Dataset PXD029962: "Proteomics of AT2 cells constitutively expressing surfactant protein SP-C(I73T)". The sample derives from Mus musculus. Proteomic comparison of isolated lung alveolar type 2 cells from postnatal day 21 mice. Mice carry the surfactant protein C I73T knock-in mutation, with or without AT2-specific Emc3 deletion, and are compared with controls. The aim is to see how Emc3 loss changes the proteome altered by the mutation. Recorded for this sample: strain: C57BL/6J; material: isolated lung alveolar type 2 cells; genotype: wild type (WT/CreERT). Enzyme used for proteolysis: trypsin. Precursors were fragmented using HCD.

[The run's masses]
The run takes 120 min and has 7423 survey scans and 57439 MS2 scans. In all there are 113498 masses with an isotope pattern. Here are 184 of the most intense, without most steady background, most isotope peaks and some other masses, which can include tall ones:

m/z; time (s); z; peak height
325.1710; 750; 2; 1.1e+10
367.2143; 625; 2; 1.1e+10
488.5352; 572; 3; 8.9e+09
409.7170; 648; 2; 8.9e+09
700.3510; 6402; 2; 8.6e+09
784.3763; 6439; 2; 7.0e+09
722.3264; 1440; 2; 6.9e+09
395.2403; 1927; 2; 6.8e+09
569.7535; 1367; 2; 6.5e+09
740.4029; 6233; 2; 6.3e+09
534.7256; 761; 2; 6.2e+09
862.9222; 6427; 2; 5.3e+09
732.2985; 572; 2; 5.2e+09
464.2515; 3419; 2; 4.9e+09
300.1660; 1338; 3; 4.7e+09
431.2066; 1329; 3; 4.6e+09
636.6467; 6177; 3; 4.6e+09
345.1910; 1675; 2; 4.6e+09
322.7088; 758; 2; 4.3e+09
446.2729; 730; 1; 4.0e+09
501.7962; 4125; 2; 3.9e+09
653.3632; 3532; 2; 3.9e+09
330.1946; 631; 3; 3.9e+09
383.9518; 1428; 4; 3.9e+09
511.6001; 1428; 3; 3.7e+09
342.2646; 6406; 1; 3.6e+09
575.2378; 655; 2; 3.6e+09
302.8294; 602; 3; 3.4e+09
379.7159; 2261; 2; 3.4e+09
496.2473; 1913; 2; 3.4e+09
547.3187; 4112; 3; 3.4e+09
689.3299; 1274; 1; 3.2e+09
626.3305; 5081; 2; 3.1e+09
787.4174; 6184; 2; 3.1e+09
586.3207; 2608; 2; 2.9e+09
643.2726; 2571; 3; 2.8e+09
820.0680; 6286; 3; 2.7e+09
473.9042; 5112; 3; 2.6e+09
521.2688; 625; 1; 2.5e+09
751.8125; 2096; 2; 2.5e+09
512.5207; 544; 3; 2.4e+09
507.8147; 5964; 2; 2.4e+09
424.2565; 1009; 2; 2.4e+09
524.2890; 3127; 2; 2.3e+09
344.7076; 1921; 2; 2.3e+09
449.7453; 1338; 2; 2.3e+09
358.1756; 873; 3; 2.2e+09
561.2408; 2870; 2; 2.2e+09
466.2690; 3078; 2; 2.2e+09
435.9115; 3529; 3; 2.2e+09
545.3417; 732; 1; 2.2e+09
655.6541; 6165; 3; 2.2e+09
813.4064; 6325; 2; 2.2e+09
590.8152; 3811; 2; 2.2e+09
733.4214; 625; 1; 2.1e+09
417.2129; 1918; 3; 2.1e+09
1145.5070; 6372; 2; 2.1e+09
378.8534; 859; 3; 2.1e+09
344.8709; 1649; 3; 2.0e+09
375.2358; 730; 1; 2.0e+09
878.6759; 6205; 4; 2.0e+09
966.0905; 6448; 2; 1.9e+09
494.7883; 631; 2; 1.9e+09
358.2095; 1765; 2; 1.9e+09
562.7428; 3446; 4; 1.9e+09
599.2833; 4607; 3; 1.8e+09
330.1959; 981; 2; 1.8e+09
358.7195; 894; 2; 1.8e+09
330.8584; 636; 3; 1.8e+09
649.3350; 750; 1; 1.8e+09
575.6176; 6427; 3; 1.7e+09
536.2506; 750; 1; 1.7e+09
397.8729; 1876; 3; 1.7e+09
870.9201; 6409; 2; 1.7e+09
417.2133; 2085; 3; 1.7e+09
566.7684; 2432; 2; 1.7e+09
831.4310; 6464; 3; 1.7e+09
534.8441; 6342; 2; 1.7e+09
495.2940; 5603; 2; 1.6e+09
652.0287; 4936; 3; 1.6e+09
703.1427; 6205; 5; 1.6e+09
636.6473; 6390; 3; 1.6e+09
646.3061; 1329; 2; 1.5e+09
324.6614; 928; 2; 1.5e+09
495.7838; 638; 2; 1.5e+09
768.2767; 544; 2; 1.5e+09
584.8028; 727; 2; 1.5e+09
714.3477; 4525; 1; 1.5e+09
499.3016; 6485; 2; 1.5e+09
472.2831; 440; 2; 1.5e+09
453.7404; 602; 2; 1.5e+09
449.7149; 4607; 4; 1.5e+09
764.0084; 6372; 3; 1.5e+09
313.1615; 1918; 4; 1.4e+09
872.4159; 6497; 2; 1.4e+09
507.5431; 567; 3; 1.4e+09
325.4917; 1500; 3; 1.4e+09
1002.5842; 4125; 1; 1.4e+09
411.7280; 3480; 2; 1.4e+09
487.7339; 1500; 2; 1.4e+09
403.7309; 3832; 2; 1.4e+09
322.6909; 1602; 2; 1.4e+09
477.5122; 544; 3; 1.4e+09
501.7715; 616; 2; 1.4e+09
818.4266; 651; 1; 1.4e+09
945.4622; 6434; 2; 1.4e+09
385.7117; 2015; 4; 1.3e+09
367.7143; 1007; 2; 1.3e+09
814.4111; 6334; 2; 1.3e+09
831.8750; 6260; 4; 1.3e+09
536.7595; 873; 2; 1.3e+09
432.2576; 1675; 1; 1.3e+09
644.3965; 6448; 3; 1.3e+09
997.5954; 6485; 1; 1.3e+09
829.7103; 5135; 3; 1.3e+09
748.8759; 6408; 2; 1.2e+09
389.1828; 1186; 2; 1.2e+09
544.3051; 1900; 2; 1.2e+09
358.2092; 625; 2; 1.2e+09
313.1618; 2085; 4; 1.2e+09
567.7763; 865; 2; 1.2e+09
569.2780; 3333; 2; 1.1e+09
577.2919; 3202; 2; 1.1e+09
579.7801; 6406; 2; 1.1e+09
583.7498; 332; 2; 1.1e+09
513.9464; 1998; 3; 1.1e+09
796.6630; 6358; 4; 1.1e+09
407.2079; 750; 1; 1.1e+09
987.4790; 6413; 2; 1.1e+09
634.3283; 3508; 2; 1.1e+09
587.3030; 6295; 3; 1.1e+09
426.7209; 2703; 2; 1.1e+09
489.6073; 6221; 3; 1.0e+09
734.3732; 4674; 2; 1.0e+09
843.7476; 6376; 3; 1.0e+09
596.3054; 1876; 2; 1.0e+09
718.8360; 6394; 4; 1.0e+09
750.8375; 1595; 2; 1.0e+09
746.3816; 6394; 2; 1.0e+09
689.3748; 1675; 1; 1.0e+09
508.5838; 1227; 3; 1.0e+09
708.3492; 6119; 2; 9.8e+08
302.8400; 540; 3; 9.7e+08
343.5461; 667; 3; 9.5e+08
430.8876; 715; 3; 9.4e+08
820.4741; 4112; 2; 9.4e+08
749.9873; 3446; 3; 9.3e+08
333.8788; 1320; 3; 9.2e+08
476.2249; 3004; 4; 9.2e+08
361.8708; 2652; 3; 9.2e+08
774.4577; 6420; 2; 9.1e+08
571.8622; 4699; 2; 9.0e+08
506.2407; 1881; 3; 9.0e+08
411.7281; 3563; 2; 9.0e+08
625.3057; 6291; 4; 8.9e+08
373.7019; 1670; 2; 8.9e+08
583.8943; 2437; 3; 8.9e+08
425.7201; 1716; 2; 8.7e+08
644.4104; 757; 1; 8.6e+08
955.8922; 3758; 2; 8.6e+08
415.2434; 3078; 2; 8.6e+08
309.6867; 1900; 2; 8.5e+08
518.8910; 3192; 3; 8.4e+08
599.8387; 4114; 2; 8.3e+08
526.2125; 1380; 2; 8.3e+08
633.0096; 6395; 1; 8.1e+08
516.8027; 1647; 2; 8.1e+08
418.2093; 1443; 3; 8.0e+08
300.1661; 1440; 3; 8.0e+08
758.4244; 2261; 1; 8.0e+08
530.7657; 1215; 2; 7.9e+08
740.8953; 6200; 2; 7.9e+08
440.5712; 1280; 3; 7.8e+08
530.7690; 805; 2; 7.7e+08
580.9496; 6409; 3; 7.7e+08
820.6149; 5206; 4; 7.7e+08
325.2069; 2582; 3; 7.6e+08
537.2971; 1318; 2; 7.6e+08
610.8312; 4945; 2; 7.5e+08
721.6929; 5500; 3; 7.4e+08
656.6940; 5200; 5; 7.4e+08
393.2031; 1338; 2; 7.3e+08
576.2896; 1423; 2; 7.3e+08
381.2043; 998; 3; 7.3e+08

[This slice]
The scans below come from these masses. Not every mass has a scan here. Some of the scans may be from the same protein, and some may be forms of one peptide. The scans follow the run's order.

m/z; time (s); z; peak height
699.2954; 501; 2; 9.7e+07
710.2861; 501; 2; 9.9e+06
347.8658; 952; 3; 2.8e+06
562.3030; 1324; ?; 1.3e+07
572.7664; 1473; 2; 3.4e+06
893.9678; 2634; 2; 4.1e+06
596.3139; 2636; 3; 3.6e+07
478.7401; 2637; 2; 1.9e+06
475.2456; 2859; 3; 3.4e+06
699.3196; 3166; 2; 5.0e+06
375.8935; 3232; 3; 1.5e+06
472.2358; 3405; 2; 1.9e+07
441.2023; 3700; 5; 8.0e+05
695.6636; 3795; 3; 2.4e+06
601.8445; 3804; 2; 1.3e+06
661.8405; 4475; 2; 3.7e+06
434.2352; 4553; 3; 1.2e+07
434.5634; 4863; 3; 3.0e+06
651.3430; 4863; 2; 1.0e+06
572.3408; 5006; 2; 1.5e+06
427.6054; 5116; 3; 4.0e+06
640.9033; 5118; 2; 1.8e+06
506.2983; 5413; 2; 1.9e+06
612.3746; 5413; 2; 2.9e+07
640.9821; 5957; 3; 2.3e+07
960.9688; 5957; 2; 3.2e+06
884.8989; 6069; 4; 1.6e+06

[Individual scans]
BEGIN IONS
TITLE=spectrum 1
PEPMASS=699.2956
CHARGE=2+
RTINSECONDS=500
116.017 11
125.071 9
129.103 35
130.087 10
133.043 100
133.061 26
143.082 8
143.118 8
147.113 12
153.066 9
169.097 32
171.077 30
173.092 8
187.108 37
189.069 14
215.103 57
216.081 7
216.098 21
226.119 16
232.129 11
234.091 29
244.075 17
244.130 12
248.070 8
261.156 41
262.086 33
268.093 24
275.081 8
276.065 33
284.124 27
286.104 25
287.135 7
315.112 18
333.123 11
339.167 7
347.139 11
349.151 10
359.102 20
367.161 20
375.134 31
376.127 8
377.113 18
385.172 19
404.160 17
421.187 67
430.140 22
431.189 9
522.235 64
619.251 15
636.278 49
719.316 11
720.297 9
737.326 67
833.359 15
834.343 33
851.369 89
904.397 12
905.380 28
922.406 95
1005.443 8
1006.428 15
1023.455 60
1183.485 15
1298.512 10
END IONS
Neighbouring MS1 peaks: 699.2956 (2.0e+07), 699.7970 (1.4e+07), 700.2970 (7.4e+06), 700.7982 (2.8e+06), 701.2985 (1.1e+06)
Peptide call: VDC[Carbamidomethyl]TANTNTC[Carbamidomethyl]NK (confidence 99%)
Protein: Protein disulfide-isomerase A3 (Pdia3, P27773)
Interpreted peaks: y1-H2O = 129.103, y1-NH3 = 130.087, immonium C(cam) = 133.043, y1 = 147.113, TA internal = 173.092, a2 = 187.108, b2 = 215.103, NT internal = 216.098, C[Carbamidomethyl]T-CO internal = 234.091, C[Carbamidomethyl]T-H2O internal = 244.075, y2-NH3 = 244.130, DC[Carbamidomethyl]-CO internal = 248.070, y2 = 261.156, C[Carbamidomethyl]T internal = 262.086, C[Carbamidomethyl]N internal = 275.081, DC[Carbamidomethyl] internal = 276.065, TAN internal = 287.135, C[Carbamidomethyl]TA-H2O internal = 315.112, C[Carbamidomethyl]TA internal = 333.123, a3 = 347.139, DC[Carbamidomethyl]T-H2O internal = 359.102, b3 = 375.134, NTC[Carbamidomethyl] internal = 376.127, DC[Carbamidomethyl]T internal = 377.113, y3-NH3 = 404.160, y3 = 421.187, NTNT internal = 431.189, y4 = 522.235, y5-NH3 = 619.251, y5 = 636.278, y6-H2O = 719.316, y6-NH3 = 720.297, y6 = 737.326, y7-H2O = 833.359, y7-NH3 = 834.343, y7 = 851.369, y8-H2O = 904.397, y8-NH3 = 905.380, y8 = 922.406, y9-H2O = 1005.443, y9-NH3 = 1006.428, y9 = 1023.455, y10 = 1183.485, y11 = 1298.512

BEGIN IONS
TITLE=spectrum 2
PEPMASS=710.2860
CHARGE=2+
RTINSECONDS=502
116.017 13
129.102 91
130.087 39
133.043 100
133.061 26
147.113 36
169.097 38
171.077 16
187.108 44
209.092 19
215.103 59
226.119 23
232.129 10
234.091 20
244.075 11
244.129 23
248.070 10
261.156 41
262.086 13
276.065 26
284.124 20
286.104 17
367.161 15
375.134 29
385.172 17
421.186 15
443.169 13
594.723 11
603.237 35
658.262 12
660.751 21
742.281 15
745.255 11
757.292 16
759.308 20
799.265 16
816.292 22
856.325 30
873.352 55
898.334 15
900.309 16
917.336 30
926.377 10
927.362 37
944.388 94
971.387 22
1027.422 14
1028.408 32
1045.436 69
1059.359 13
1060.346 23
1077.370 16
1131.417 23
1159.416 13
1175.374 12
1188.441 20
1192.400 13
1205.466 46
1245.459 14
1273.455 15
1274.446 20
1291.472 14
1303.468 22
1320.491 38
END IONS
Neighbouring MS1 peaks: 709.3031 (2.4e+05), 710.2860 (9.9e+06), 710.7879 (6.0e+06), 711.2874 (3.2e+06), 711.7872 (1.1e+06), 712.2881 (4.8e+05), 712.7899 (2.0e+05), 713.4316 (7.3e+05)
Peptide call: none found

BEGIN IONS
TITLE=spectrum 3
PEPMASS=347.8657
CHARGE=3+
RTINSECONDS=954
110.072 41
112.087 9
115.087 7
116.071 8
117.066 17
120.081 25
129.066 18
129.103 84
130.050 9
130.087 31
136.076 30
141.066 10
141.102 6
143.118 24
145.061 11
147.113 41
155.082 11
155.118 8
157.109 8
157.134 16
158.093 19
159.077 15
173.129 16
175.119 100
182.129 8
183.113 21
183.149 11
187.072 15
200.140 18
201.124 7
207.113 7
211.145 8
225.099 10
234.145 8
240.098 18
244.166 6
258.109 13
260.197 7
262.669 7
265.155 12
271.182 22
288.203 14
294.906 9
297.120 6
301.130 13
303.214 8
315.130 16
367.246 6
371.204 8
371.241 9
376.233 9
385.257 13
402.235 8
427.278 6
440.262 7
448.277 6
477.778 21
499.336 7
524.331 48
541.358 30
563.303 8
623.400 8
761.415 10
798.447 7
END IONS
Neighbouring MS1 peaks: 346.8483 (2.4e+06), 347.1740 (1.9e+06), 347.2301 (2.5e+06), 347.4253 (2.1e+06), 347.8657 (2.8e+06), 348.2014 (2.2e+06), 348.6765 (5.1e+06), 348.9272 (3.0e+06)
Peptide call: SGEQVPIRR (confidence 95%)
Protein: Glutamyl aminopeptidase (Enpep, P16406)
Interpreted peaks: immonium R-NH3 = 112.087, a2 = 117.066, b2 = 145.061, y1-H2O = 157.109, y1-NH3 = 158.093, y1 = 175.119, y4-NH3++ = 262.669, y4++ = 271.182, GEQ-H2O internal = 297.120, GEQ internal = 315.130, PIR internal = 367.246, y6-NH3++ = 376.233, y3-NH3 = 427.278, y7-H2O++ = 440.262, y8++ = 477.778, y4-NH3 = 524.331, y4 = 541.358, y5-NH3 = 623.400

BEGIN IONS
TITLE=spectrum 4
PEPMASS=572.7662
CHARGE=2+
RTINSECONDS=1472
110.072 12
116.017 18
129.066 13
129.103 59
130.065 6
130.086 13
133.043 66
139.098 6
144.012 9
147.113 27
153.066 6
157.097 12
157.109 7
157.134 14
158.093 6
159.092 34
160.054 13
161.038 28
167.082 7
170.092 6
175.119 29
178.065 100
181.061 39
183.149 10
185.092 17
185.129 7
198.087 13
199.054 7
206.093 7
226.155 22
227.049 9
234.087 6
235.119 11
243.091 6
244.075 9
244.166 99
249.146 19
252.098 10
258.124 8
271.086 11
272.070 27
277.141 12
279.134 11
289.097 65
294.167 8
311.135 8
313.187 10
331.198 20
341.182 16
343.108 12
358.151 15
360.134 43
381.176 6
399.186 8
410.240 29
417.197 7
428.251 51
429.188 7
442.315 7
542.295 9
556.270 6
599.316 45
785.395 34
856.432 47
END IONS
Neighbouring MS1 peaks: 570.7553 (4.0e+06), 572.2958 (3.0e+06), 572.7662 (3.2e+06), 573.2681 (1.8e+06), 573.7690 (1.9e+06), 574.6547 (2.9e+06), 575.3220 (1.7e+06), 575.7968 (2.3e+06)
Peptide call: C[Carbamidomethyl]QAWGNPSPK (confidence 99%)
Protein: Intercellular adhesion molecule 1 (Icam1, P13597)
Interpreted peaks: y1-H2O = 129.103, y1-NH3 = 130.086, a1 = 133.043, y1 = 147.113, PS-CO internal = 157.097, immonium W = 159.092, PS-H2O internal = 167.082, PS internal = 185.092, y2-H2O = 226.155, y2 = 244.166, AW internal = 258.124, b2-H2O = 271.086, b2-NH3 = 272.070, b2 = 289.097, y3-H2O = 313.187, y3 = 331.198, b3-NH3 = 343.108, WGN internal = 358.151, b3 = 360.134, y4-H2O = 410.240, y4 = 428.251, AWGN internal = 429.188, y5 = 542.295, y6 = 599.316, y7 = 785.395, y8 = 856.432

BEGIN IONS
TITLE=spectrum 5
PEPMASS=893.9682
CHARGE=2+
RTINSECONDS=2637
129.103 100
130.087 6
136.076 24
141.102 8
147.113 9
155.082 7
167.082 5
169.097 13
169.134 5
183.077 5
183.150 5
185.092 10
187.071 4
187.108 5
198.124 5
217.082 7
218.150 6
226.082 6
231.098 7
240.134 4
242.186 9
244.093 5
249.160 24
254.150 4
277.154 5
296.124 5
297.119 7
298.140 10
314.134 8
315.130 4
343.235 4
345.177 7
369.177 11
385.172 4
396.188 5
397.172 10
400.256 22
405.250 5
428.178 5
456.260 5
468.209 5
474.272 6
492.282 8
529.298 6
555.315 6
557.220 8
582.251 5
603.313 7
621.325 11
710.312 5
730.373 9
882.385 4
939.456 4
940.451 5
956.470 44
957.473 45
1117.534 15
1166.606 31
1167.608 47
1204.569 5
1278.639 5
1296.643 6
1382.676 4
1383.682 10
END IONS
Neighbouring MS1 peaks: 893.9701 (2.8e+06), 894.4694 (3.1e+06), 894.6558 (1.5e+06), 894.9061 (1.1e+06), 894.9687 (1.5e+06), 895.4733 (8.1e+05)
Peptide call: YLKSEPIPESNEGPVK (confidence 99%)
Protein: Protein disulfide-isomerase A3 (Pdia3, P27773)
Interpreted peaks: y1-H2O = 129.103, y1-NH3 = 130.087, immonium Y = 136.076, y1 = 147.113, a2 = 249.160, GPV internal = 254.150, b2 = 277.154, SEP-H2O internal = 296.124, SEP internal = 314.134, y3 = 343.235, KSE internal = 345.177, y4 = 400.256, b3 = 405.250, PESN internal = 428.178, b4-H2O = 474.272, b4 = 492.282, y5 = 529.298, PESNE internal = 557.220, b5-H2O = 603.313, b5 = 621.325, y7 = 730.373, y9 = 956.470, y9 M+1 = 957.473, y11 = 1166.606, y13 = 1382.676

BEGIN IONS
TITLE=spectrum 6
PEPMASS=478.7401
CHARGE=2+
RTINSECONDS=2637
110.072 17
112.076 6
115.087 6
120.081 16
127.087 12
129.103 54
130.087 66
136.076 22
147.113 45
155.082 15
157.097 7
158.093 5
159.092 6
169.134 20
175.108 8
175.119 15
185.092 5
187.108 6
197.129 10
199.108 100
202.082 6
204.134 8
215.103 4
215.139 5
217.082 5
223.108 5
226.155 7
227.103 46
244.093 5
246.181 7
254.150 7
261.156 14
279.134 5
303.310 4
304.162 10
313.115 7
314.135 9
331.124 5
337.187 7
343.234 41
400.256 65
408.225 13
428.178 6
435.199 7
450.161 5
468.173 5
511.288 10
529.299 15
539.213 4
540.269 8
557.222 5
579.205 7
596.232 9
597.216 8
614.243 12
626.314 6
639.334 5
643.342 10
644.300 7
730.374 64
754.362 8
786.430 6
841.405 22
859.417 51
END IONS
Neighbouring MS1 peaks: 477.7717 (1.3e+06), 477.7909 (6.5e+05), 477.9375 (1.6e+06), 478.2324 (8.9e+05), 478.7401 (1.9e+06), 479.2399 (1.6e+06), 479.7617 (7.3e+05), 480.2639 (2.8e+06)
Relative to scan 5, this peptide measures about 830.46 Da lighter. Recurring here: scan 5's y1, y3, y4, y5 and y7.
Peptide call: PESNEGPVK (confidence 99%)
Protein: Protein disulfide-isomerase A3 (Pdia3, P27773)
Interpreted peaks: GP-CO internal = 127.087, y1-H2O = 129.103, y1-NH3 = 130.087, y1 = 147.113, GP internal = 155.082, PV-CO internal = 169.134, PV internal = 197.129, a2 = 199.108, SN internal = 202.082, ES internal = 217.082, b2 = 227.103, NE internal = 244.093, y2 = 246.181, GPV internal = 254.150, ESN-H2O internal = 313.115, b3 = 314.135, ESN internal = 331.124, y3 = 343.234, y4 = 400.256, b4 = 428.178, y5-H2O = 511.288, y5 = 529.299, b5-H2O = 539.213, b5 = 557.222, b6-H2O = 596.232, b6-NH3 = 597.216, b6 = 614.243, y6-NH3 = 626.314, y6 = 643.342, y7 = 730.374, y8-H2O = 841.405, y8 = 859.417

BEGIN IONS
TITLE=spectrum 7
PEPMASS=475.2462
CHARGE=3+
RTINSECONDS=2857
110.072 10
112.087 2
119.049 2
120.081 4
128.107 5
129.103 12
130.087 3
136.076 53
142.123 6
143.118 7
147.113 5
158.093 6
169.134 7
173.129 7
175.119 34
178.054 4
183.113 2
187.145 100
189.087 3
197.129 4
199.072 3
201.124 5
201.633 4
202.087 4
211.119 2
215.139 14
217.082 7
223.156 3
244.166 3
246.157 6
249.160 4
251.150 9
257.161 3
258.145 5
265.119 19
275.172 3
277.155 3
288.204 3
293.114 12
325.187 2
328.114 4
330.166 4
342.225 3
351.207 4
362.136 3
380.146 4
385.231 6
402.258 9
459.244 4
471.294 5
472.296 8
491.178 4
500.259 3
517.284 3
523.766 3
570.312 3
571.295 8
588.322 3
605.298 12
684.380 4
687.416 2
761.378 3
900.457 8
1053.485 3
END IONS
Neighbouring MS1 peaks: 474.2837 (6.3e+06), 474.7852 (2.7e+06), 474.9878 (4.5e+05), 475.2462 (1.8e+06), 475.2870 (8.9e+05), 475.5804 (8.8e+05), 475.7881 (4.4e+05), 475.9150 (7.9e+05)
Peptide call: TLYESELADARR (confidence 99%)
Protein: Lamin-B2 (Lmnb2, P21619)
Interpreted peaks: immonium R-NH3 = 112.087, immonium Y = 136.076, y1-NH3 = 158.093, y1 = 175.119, a2 = 187.145, ES-CO internal = 189.087, b2-H2O = 197.129, ES-H2O internal = 199.072, y3++ = 201.633, b2 = 215.139, ES internal = 217.082, LY-CO internal = 249.160, YE-CO internal = 265.119, LY internal = 277.155, YE internal = 293.114, SEL internal = 330.166, y6++ = 351.207, YES-H2O internal = 362.136, YES internal = 380.146, y3-NH3 = 385.231, y3 = 402.258, y8++ = 459.244, y4-NH3 = 500.259, y4 = 517.284, y9++ = 523.766, y5-H2O = 570.312, y5-NH3 = 571.295, y5 = 588.322, y10++ = 605.298, y6-NH3 = 684.380, y8-NH3 = 900.457

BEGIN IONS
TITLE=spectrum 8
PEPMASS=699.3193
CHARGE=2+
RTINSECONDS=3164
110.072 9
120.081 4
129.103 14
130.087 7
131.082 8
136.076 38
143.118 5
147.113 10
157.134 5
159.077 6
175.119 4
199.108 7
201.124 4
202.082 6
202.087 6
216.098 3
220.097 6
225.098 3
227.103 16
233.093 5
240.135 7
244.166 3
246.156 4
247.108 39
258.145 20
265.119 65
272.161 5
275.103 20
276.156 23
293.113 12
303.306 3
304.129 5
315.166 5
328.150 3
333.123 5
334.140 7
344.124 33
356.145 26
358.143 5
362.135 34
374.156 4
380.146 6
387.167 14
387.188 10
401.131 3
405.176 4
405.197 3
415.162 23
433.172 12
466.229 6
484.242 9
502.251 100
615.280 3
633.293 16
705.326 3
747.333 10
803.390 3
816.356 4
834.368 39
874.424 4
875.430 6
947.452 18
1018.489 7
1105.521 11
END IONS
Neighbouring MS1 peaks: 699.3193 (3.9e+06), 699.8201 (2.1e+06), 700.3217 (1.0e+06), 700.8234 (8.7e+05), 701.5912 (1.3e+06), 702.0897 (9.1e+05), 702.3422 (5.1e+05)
Peptide call: EYSALSNMPEEK (confidence 99%)
Protein: Glutamyl aminopeptidase (Enpep, P16406)
Interpreted peaks: y1-H2O = 129.103, y1-NH3 = 130.087, SA-CO internal = 131.082, immonium Y = 136.076, y1 = 147.113, SA internal = 159.077, PE-CO internal = 199.108, LS internal = 201.124, SN internal = 202.082, PE internal = 227.103, y2-H2O = 258.145, a2 = 265.119, SAL internal = 272.161, b2-H2O = 275.103, y2 = 276.156, b2 = 293.113, LSN internal = 315.166, SNM internal = 333.123, PEE internal = 356.145, MPE internal = 358.143, b3-H2O = 362.135, b3 = 380.146, y3-H2O = 387.188, y3 = 405.197, b4-H2O = 433.172, y4-H2O = 484.242, y4 = 502.251, y5-H2O = 615.280, y5 = 633.293, y6 = 747.333, y7-H2O = 816.356, y7 = 834.368, y8 = 947.452, y9 = 1018.489, y10 = 1105.521

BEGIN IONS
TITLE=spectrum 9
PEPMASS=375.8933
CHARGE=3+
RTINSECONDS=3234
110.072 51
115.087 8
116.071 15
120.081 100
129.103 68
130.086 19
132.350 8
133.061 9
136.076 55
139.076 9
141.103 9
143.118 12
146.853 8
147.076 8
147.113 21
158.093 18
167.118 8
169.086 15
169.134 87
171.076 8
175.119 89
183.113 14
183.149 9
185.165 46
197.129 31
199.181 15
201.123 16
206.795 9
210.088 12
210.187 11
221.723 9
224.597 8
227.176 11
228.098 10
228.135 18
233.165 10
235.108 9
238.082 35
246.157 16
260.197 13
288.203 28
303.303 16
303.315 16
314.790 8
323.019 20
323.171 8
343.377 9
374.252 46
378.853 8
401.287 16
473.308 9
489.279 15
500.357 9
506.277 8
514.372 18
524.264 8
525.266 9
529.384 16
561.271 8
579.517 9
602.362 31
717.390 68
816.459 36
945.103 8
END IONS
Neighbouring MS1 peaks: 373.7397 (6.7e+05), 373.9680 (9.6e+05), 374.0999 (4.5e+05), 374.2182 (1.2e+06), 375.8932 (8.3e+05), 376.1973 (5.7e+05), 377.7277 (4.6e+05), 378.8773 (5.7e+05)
Peptide call: VLPVDLDKAR (confidence 98%)
Protein: Oxygen-regulated protein 1 (Rp1, A0A140LHJ6)
Interpreted peaks: y1-NH3 = 158.093, y1 = 175.119, a2 = 185.165, y2 = 246.157, y3 = 374.252, y4 = 489.279, y5 = 602.362, y6 = 717.390, y7 = 816.459

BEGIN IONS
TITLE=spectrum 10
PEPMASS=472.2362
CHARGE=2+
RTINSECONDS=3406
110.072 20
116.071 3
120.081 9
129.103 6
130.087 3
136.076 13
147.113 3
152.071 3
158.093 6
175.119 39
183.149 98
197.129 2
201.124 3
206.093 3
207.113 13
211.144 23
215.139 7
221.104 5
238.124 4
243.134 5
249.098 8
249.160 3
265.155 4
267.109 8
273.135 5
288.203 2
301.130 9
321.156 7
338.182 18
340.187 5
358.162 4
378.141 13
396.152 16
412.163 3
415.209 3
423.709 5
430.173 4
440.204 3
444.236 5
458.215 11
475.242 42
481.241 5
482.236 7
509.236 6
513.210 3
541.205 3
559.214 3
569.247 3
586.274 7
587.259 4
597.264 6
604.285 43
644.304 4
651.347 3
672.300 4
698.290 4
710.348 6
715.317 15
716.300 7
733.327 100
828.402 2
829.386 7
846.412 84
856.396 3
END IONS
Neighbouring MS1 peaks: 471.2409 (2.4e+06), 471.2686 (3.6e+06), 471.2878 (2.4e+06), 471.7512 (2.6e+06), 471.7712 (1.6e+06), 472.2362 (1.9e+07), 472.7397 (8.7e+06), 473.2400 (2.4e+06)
Peptide call: PLEEHYR (confidence 99%)
Protein: EH domain-containing protein 2 (Ehd2, Q8BH64) (or a close relative)
Interpreted peaks: immonium H = 110.072, immonium Y = 136.076, y1-NH3 = 158.093, y1 = 175.119, a2 = 183.149, b2 = 211.144, LE-CO internal = 215.139, LE internal = 243.134, EH-H2O internal = 249.098, EH internal = 267.109, HY-CO internal = 273.135, HY internal = 301.130, y2-NH3 = 321.156, y2 = 338.182, b3 = 340.187, y5-H2O++ = 358.162, EEH-H2O internal = 378.141, EEH internal = 396.152, EHY-H2O internal = 412.163, y6++ = 423.709, EHY internal = 430.173, y3-NH3 = 458.215, y3 = 475.242, LEEH internal = 509.236, EEHY internal = 559.214, y4-H2O = 586.274, y4-NH3 = 587.259, y4 = 604.285, y5-H2O = 715.317, y5-NH3 = 716.300, y5 = 733.327, y6-H2O = 828.402, y6-NH3 = 829.386, y6 = 846.412

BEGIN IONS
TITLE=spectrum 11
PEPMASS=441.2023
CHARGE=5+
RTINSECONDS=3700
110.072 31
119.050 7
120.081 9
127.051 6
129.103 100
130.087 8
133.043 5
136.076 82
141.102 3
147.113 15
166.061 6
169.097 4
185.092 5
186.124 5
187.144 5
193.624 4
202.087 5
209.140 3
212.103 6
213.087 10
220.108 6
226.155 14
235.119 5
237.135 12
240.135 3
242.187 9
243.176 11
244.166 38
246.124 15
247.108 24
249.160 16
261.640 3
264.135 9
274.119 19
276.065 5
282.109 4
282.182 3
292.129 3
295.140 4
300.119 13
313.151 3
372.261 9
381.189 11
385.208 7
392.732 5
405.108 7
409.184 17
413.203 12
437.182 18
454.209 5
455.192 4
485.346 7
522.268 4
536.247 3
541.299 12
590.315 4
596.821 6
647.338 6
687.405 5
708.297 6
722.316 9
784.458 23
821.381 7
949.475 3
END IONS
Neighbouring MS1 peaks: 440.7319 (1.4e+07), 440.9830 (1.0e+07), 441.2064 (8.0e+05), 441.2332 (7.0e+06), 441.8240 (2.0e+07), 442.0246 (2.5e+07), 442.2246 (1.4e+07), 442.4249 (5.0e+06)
Peptide call: unassigned

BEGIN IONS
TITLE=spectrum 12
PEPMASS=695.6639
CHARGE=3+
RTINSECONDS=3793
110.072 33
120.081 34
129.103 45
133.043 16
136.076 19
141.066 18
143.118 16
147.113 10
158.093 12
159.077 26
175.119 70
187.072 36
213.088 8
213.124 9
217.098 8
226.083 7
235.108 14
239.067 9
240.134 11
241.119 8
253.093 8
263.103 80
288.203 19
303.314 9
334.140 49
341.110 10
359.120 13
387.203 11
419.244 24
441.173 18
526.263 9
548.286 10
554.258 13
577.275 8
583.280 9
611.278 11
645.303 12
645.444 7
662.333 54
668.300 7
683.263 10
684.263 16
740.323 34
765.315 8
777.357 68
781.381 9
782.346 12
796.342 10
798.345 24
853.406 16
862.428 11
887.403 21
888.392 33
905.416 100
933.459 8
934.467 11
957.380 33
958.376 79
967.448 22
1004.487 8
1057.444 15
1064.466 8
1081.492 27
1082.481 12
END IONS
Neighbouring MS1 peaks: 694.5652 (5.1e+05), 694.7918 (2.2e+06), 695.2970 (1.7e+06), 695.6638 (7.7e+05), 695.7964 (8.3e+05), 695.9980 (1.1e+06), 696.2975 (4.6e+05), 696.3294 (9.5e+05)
Peptide call: GEISSHELNNVQDNEMLR (confidence 99%)
Protein: Sodium/hydrogen exchanger 6 (Slc9a6, A1L3P4)
Interpreted peaks: immonium H = 110.072, y1-NH3 = 158.093, a2 = 159.077, y1 = 175.119, b2 = 187.072, y2 = 288.203, DNE-H2O internal = 341.110, DNE internal = 359.120, y3 = 419.244, SSHE internal = 441.173, y4 = 548.286, b6 = 611.278, y5-NH3 = 645.303, y5 = 662.333, b7 = 740.323, y6 = 777.357, b8 = 853.406, y7-H2O = 887.403, y7-NH3 = 888.392, y7 = 905.416, b9 = 967.448, y8 = 1004.487, b10-NH3 = 1064.466, b10 = 1081.492

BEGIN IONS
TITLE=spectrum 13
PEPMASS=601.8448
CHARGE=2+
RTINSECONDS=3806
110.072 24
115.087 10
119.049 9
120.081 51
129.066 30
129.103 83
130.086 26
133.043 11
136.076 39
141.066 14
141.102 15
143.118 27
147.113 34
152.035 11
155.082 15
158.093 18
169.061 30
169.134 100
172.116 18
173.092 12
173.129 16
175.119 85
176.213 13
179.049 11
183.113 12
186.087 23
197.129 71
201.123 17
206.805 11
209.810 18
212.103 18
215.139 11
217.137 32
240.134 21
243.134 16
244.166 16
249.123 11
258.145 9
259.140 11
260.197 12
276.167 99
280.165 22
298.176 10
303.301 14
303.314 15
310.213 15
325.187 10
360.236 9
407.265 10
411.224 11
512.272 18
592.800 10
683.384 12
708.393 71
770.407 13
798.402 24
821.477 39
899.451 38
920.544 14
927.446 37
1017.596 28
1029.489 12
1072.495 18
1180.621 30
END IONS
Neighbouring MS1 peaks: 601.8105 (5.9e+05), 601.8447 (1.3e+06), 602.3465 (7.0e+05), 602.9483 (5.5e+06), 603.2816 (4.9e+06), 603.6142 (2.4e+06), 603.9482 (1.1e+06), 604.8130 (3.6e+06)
Peptide call: GQPVLPVTTYK (confidence 99%)
Protein: Oxygen-regulated protein 1 (Rp1, A0A140LHJ6)
Interpreted peaks: y1-H2O = 129.103, y1-NH3 = 130.086, immonium Y = 136.076, y1 = 147.113, a2 = 158.093, b2-NH3 = 169.061, b2 = 186.087, PVT-H2O internal = 280.165, PVT internal = 298.176, PVL internal = 310.213, QPV internal = 325.187, PVLP internal = 407.265, y3 = 411.224, y4 = 512.272, y6 = 708.393, y7 = 821.477, y8 = 920.544, y9 = 1017.596

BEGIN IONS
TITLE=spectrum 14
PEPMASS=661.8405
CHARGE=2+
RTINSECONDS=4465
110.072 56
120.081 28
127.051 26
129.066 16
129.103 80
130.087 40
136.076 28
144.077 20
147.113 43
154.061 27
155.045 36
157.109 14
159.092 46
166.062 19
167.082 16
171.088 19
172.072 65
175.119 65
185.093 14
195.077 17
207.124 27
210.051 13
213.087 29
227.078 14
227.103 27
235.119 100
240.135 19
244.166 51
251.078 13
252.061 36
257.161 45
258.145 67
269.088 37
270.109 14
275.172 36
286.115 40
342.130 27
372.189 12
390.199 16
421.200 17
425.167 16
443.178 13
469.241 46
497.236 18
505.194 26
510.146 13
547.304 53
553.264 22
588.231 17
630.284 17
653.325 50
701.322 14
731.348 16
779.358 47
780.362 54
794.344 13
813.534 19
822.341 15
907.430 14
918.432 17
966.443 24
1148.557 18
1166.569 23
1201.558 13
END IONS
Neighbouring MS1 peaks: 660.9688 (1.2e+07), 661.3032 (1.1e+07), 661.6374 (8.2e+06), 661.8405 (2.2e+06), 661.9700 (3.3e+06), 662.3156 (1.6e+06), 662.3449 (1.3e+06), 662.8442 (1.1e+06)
Peptide call: RSQEEAPGHRR (confidence 45%) or NDEELNKLLGR and a sodium ion in place of a proton (+21.982 Da), position not fixed by the fragments (confidence 10%)
More than one peptide fits the precursor and some of the fragments.
Interpreted peaks (top candidate): immonium H = 110.072, y1-H2O = 157.109, y1 = 175.119, b5 = 630.284, precursor-NH3++ = 653.325, b6 = 701.322, b7-H2O = 780.362, b10 = 1148.557, y10 = 1166.569

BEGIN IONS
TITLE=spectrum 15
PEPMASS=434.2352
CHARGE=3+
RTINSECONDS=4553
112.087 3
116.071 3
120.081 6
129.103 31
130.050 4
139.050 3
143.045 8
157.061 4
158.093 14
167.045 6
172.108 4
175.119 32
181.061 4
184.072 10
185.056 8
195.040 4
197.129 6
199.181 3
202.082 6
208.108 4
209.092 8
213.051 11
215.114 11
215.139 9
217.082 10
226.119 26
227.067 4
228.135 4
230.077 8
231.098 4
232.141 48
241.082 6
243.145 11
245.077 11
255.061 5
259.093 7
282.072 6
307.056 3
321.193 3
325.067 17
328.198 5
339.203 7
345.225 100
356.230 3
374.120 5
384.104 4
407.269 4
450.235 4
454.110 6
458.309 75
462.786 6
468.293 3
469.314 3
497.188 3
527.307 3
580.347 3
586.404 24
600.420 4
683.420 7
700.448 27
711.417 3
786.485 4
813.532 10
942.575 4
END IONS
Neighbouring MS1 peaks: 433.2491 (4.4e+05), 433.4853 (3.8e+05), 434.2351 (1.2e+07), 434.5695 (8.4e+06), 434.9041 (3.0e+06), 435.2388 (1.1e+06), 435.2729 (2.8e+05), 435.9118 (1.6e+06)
Peptide call: NDEELNKLLGR (confidence 99%)
Protein: Histone H2A.J (H2aj, Q8R1M2) (or a close relative)
Interpreted peaks: immonium R-NH3 = 112.087, y1-NH3 = 158.093, y1 = 175.119, a2 = 202.082, b2-NH3 = 213.051, y2-NH3 = 215.114, DE-CO internal = 217.082, DE-H2O internal = 227.067, LN internal = 228.135, b2 = 230.077, EE-CO internal = 231.098, y2 = 232.141, EE-H2O internal = 241.082, NK internal = 243.145, DE internal = 245.077, EE internal = 259.093, y3-NH3 = 328.198, y3 = 345.225, LNK internal = 356.230, DEE internal = 374.120, y7++ = 407.269, y4 = 458.309, y8-H2O++ = 462.786, LNKL internal = 469.314, y9-H2O++ = 527.307, y5 = 586.404, y6-NH3 = 683.420, y6 = 700.448, y7 = 813.532, y8 = 942.575

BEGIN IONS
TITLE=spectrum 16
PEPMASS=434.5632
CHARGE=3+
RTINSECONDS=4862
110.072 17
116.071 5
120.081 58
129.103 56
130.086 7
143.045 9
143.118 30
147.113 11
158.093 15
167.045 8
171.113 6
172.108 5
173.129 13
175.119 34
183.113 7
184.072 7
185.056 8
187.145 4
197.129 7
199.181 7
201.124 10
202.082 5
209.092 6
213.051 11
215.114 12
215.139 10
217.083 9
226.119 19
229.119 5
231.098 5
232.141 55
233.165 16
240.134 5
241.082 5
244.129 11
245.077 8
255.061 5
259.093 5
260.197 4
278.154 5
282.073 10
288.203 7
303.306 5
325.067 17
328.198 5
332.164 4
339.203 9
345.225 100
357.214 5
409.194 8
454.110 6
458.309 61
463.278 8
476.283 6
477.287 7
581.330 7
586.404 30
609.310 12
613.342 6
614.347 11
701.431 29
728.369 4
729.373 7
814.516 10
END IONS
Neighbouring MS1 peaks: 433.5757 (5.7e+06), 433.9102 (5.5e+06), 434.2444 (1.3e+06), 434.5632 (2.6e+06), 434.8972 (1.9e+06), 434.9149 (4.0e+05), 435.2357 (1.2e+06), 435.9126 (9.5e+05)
Relative to scan 15, this peptide measures about 0.98 Da heavier. Shared peaks include scan 15's y1, y2, y3, y4 and y5. Moved by the same mass: that scan's y6 to 701.431, y7 to 814.516.
Peptide call: NDEELN[Deamidated]KLLGR (confidence 99%)
Protein: Histone H2A.J (H2aj, Q8R1M2) (or a close relative)
Interpreted peaks: LG-CO internal = 143.118, y1-NH3 = 158.093, LG internal = 171.113, y1 = 175.119, LN[Deamidated]-CO internal = 201.124, a2 = 202.082, b2-NH3 = 213.051, y2-NH3 = 215.114, DE-CO internal = 217.083, LN[Deamidated] internal = 229.119, EE-CO internal = 231.098, y2 = 232.141, EE-H2O internal = 241.082, N[Deamidated]K internal = 244.129, DE internal = 245.077, EE internal = 259.093, y3-NH3 = 328.198, y3 = 345.225, LN[Deamidated]K internal = 357.214, y4 = 458.309, y8-H2O++ = 463.278, y5 = 586.404, y6 = 701.431, y7 = 814.516

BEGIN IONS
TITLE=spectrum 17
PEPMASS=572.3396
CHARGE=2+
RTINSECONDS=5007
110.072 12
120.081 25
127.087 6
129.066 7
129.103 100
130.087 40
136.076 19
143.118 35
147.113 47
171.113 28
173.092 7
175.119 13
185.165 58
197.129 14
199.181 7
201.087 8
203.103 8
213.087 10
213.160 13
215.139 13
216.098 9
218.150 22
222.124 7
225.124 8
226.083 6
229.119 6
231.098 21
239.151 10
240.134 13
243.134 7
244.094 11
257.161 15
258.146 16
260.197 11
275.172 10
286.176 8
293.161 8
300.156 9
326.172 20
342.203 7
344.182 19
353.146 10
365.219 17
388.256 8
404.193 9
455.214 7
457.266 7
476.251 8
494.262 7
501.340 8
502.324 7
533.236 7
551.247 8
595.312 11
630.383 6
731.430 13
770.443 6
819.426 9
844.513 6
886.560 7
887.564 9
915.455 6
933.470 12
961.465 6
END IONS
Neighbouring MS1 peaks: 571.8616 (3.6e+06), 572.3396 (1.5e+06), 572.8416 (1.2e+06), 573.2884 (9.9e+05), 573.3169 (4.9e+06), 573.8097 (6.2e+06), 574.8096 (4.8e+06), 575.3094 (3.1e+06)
Peptide call: VAEITELIQK (confidence 99%)
Protein: Exosome complex component RRP45 (Exosc9, Q9JHI7)
Interpreted peaks: y1-H2O = 129.103, y1-NH3 = 130.087, a2 = 143.118, y1 = 147.113, b2 = 171.113, y2-H2O = 257.161, y2-NH3 = 258.146, y2 = 275.172, b3 = 300.156, EIT-H2O internal = 326.172, EIT internal = 344.182, y3 = 388.256, ITEL internal = 457.266, y4 = 501.340, y5 = 630.383, y6 = 731.430, y7 = 844.513

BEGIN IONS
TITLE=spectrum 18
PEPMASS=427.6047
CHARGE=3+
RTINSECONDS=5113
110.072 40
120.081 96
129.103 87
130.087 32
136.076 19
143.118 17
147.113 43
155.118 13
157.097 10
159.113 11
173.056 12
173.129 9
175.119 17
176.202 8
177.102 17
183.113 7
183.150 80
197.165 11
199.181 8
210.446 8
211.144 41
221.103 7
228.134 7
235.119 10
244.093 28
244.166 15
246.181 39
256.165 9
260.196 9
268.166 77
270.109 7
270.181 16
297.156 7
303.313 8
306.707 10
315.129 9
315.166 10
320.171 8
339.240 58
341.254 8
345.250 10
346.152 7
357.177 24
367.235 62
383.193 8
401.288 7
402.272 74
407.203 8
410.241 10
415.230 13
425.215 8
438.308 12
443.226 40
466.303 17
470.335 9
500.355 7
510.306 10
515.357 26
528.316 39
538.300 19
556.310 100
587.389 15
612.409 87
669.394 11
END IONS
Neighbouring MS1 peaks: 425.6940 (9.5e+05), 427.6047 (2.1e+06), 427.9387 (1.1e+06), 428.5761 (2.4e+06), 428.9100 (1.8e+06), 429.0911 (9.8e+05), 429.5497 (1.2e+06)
Peptide call: KADGALLPIGVVK (confidence 99%)
Protein: Intercellular adhesion molecule 1 (Icam1, P13597)
Interpreted peaks: y1-H2O = 129.103, y1-NH3 = 130.087, y1 = 147.113, y3++ = 173.129, b2-NH3 = 183.113, ADG internal = 244.093, y2 = 246.181, GVV internal = 256.165, PIG internal = 268.166, IGV internal = 270.181, b3-H2O = 297.156, y6++ = 306.707, ADGA internal = 315.129, b3 = 315.166, y3 = 345.250, DGAL internal = 357.177, PIGV internal = 367.235, y4 = 402.272, a5 = 415.230, b5-H2O = 425.215, b5 = 443.226, PIGVV internal = 466.303, y5 = 515.357, a6 = 528.316, b6-H2O = 538.300, b6 = 556.310, y6 = 612.409, b7 = 669.394

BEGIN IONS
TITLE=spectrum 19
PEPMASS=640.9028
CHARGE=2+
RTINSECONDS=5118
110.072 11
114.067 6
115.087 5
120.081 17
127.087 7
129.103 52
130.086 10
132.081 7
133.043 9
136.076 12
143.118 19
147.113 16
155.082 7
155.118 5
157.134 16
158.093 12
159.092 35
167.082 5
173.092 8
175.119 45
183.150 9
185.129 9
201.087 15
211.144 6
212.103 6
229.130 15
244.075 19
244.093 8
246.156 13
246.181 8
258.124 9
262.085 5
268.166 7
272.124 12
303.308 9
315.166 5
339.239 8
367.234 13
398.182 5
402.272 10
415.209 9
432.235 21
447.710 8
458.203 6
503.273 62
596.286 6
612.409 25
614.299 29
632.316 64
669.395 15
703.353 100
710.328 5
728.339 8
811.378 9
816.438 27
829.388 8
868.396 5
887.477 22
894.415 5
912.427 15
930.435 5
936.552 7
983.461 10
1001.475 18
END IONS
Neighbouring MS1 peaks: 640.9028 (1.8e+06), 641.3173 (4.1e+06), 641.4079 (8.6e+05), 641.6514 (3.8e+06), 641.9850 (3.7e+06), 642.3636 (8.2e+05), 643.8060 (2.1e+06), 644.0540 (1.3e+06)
The same neutral mass as scan 18, in a different charge state and at about the same time. Shared peaks include scan 18's b3, b7, y1, y2, y4 and y6.
Peptide call: KADGALLPIGVVK (confidence 90%)
Protein: Intercellular adhesion molecule 1 (Icam1, P13597)
Interpreted peaks: y1-H2O = 129.103, y1-NH3 = 130.086, y1 = 147.113, y2 = 246.181, b3 = 315.166, y4 = 402.272, y6 = 612.409, b7 = 669.395, b10 = 936.552

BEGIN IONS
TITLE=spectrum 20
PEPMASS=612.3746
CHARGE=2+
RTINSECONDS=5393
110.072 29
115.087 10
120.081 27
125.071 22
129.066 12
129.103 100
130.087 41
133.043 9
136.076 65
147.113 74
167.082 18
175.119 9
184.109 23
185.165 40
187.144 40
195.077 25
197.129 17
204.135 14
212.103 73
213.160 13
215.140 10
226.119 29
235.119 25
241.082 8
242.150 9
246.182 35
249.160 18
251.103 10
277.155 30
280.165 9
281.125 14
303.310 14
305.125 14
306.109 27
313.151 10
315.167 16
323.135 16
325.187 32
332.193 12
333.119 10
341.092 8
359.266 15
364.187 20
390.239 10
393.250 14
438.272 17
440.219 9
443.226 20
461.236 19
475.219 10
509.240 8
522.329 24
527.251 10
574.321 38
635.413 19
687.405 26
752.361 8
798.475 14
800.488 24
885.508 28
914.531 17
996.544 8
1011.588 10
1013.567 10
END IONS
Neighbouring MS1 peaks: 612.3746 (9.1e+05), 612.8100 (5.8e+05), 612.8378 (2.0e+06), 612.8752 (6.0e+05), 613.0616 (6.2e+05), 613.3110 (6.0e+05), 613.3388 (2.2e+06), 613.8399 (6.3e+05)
Peptide call: IVPNILLEQGK (confidence 99%)
Protein: Citrate synthase, mitochondrial (Cs, Q9CZU6)
Interpreted peaks: y1-H2O = 129.103, y1-NH3 = 130.087, y1 = 147.113, a2 = 185.165, y2 = 204.135, b2 = 213.160, y3-NH3 = 315.167, PNI internal = 325.187, y3 = 332.193, PNIL internal = 438.272, y4-H2O = 443.226, y4 = 461.236, y5 = 574.321, y6 = 687.405, y7 = 800.488, y8 = 914.531, y9 = 1011.588

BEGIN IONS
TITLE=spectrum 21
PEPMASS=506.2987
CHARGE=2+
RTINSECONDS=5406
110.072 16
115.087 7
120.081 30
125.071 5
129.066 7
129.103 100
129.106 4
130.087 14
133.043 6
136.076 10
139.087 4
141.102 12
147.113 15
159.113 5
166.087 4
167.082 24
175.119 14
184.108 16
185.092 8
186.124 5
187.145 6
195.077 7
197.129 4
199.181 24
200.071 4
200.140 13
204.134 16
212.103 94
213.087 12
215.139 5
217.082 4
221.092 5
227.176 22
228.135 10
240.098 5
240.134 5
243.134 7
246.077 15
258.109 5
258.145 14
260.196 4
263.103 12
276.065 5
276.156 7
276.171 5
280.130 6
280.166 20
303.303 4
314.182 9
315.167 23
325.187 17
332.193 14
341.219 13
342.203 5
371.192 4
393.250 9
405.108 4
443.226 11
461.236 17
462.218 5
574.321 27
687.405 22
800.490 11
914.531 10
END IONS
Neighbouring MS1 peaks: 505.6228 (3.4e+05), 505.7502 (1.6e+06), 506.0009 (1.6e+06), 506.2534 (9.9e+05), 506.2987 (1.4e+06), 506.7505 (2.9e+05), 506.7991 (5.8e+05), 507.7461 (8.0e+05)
Relative to scan 20, this peptide measures about 212.15 Da lighter. The two peak together, so the shorter may have broken off the longer in the ion source. Shared peaks include that scan's y1, y2, y3, y4, y5, y6, y7 and y8.
Peptide call: PNILLEQGK (confidence 99%)
Protein: Citrate synthase, mitochondrial (Cs, Q9CZU6)
Interpreted peaks: y1-H2O = 129.103, y1-NH3 = 130.087, y1 = 147.113, a2 = 184.108, y2-H2O = 186.124, b2-NH3 = 195.077, y2 = 204.134, b2 = 212.103, y3-H2O = 314.182, y3-NH3 = 315.167, b3 = 325.187, y3 = 332.193, NIL internal = 341.219, LEQ internal = 371.192, y4-H2O = 443.226, y4 = 461.236, y5 = 574.321, y6 = 687.405, y7 = 800.490, y8 = 914.531

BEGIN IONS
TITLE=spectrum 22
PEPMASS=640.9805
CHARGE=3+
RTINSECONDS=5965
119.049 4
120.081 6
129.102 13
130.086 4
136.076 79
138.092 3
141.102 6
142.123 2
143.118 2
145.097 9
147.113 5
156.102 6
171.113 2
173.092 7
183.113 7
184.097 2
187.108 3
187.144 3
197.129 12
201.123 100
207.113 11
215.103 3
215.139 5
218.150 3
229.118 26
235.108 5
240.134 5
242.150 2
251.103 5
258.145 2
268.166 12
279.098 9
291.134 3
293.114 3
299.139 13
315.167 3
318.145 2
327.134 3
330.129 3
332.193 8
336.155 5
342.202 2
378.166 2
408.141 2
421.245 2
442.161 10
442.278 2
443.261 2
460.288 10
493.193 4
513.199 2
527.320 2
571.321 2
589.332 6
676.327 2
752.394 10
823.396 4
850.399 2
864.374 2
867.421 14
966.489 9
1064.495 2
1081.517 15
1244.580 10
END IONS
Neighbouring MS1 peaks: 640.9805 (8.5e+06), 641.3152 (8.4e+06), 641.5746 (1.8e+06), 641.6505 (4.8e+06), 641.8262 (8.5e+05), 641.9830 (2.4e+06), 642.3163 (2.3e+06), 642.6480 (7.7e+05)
Peptide call: DLLTAYYDVDYEKNAK (confidence 99%)
Protein: Protein disulfide-isomerase A3 (Pdia3, P27773)
Interpreted peaks: y1-H2O = 129.102, y1-NH3 = 130.086, immonium Y = 136.076, TA-CO internal = 145.097, y1 = 147.113, TA internal = 173.092, DV-CO internal = 187.108, LT-CO internal = 187.144, LT-H2O internal = 197.129, a2 = 201.123, AY-CO internal = 207.113, DV internal = 215.103, LT internal = 215.139, y2 = 218.150, b2 = 229.118, AY internal = 235.108, EK-H2O internal = 240.134, YD-CO internal = 251.103, EK internal = 258.145, YD internal = 279.098, YE internal = 293.114, YY-CO internal = 299.139, y3-NH3 = 315.167, TAY-H2O internal = 318.145, YY internal = 327.134, DVD internal = 330.129, y3 = 332.193, TAY internal = 336.155, b3 = 342.202, YDV internal = 378.166, DYE internal = 408.141, YYD internal = 442.161, y4-H2O = 442.278, y4-NH3 = 443.261, y4 = 460.288, YDVD internal = 493.193, AYYD internal = 513.199, y5-H2O = 571.321, y5 = 589.332, y6 = 752.394, y7-NH3 = 850.399, y7 = 867.421, y8 = 966.489, y9-NH3 = 1064.495, y9 = 1081.517, y10 = 1244.580

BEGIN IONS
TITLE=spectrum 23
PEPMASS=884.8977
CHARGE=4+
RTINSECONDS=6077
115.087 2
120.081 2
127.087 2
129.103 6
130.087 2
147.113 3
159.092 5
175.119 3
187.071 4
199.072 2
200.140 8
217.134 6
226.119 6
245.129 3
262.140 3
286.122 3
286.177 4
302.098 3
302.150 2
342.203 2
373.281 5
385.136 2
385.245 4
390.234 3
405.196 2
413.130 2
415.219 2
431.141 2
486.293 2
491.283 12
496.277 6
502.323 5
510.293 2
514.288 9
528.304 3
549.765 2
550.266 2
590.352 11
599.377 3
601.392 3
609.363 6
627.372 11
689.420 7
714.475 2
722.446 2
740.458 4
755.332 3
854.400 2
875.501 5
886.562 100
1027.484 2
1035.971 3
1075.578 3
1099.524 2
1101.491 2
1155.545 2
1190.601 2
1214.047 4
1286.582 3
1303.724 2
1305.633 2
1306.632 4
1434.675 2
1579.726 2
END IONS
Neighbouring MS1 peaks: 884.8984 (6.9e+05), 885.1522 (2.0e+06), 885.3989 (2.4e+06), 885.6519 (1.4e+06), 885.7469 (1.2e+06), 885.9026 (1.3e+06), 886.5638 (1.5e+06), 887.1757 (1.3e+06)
Peptide call: MGPFVERGPDEAIEDGEEGSEDDAEWVVTKDK (confidence 90%)
Protein: EH domain-containing protein 2 (Ehd2, Q8BH64)
Interpreted peaks: immonium F = 120.081, y1-H2O = 129.103, y1-NH3 = 130.087, y1 = 147.113, immonium W = 159.092, y2 = 262.140, b3 = 286.122, EDG internal = 302.098, GPF internal = 302.150, y3 = 390.234, EDGE internal = 431.141, y4 = 491.283, y5 = 590.352, y6 = 689.420, y7 = 875.501, y9 = 1075.578, y10 = 1190.601, b12 = 1286.582, y11 = 1305.633, y12 = 1434.675

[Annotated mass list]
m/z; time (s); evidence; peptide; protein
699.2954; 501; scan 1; VDC[Carbamidomethyl]TANTNTC[Carbamidomethyl]NK; Pdia3
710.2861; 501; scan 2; no label; -
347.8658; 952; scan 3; SGEQVPIRR; Enpep
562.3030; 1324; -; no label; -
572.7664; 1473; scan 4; C[Carbamidomethyl]QAWGNPSPK; Icam1
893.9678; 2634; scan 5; YLKSEPIPESNEGPVK; Pdia3
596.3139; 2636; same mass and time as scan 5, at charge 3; YLKSEPIPESNEGPVK; Pdia3
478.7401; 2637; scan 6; PESNEGPVK; Pdia3
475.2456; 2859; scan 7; TLYESELADARR; Lmnb2
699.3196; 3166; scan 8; EYSALSNMPEEK; Enpep
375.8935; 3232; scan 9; VLPVDLDKAR; Rp1
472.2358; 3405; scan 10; PLEEHYR; Ehd2 (or a close relative)
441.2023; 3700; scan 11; no label; -
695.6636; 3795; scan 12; GEISSHELNNVQDNEMLR; Slc9a6
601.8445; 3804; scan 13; GQPVLPVTTYK; Rp1
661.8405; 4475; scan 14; RSQEEAPGHRR (only a guess); -
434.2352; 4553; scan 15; NDEELNKLLGR; H2aj (or a close relative)
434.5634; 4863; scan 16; NDEELN[Deamidated]KLLGR; H2aj (or a close relative)
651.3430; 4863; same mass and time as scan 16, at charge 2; NDEELN[Deamidated]KLLGR; H2aj (or a close relative)
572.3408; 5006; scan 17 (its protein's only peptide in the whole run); VAEITELIQK; Exosc9 (rests on one peptide)
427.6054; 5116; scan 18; KADGALLPIGVVK; Icam1
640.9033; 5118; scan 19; KADGALLPIGVVK; Icam1
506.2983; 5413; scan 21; PNILLEQGK; Cs
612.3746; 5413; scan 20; IVPNILLEQGK; Cs
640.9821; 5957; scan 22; DLLTAYYDVDYEKNAK; Pdia3
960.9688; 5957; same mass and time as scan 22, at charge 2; DLLTAYYDVDYEKNAK; Pdia3
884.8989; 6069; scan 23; MGPFVERGPDEAIEDGEEGSEDDAEWVVTKDK; Ehd2

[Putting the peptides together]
- Scans 1, 5, 6 and 22: 4 peptides of Protein disulfide-isomerase A3 (Pdia3, P27773). These scans cover residues 83-94, 259-274 and 364-379 of its 505 residues.
- Scans 3 and 8: 2 peptides of Glutamyl aminopeptidase (Enpep, P16406). These scans cover residues 143-151 and 244-255 of its 945 residues.
- Scans 4, 18 and 19: 2 peptides of Intercellular adhesion molecule 1 (Icam1, P13597). These scans cover residues 422-431 and 437-449 of its 537 residues.
- Scans 9 and 13: 2 peptides of Oxygen-regulated protein 1 (Rp1, A0A140LHJ6). These scans cover residues 121-130 and 398-408 of its 1371 residues.
- Scans 10 and 23: 2 peptides of EH domain-containing protein 2 (Ehd2, Q8BH64). These scans cover residues 35-41 and 419-450 of its 543 residues. 1 of the peptides could also come from a close relative.
- Scans 20 and 21: 2 peptides of Citrate synthase, mitochondrial (Cs, Q9CZU6). These scans cover residues 383-393 of its 464 residues.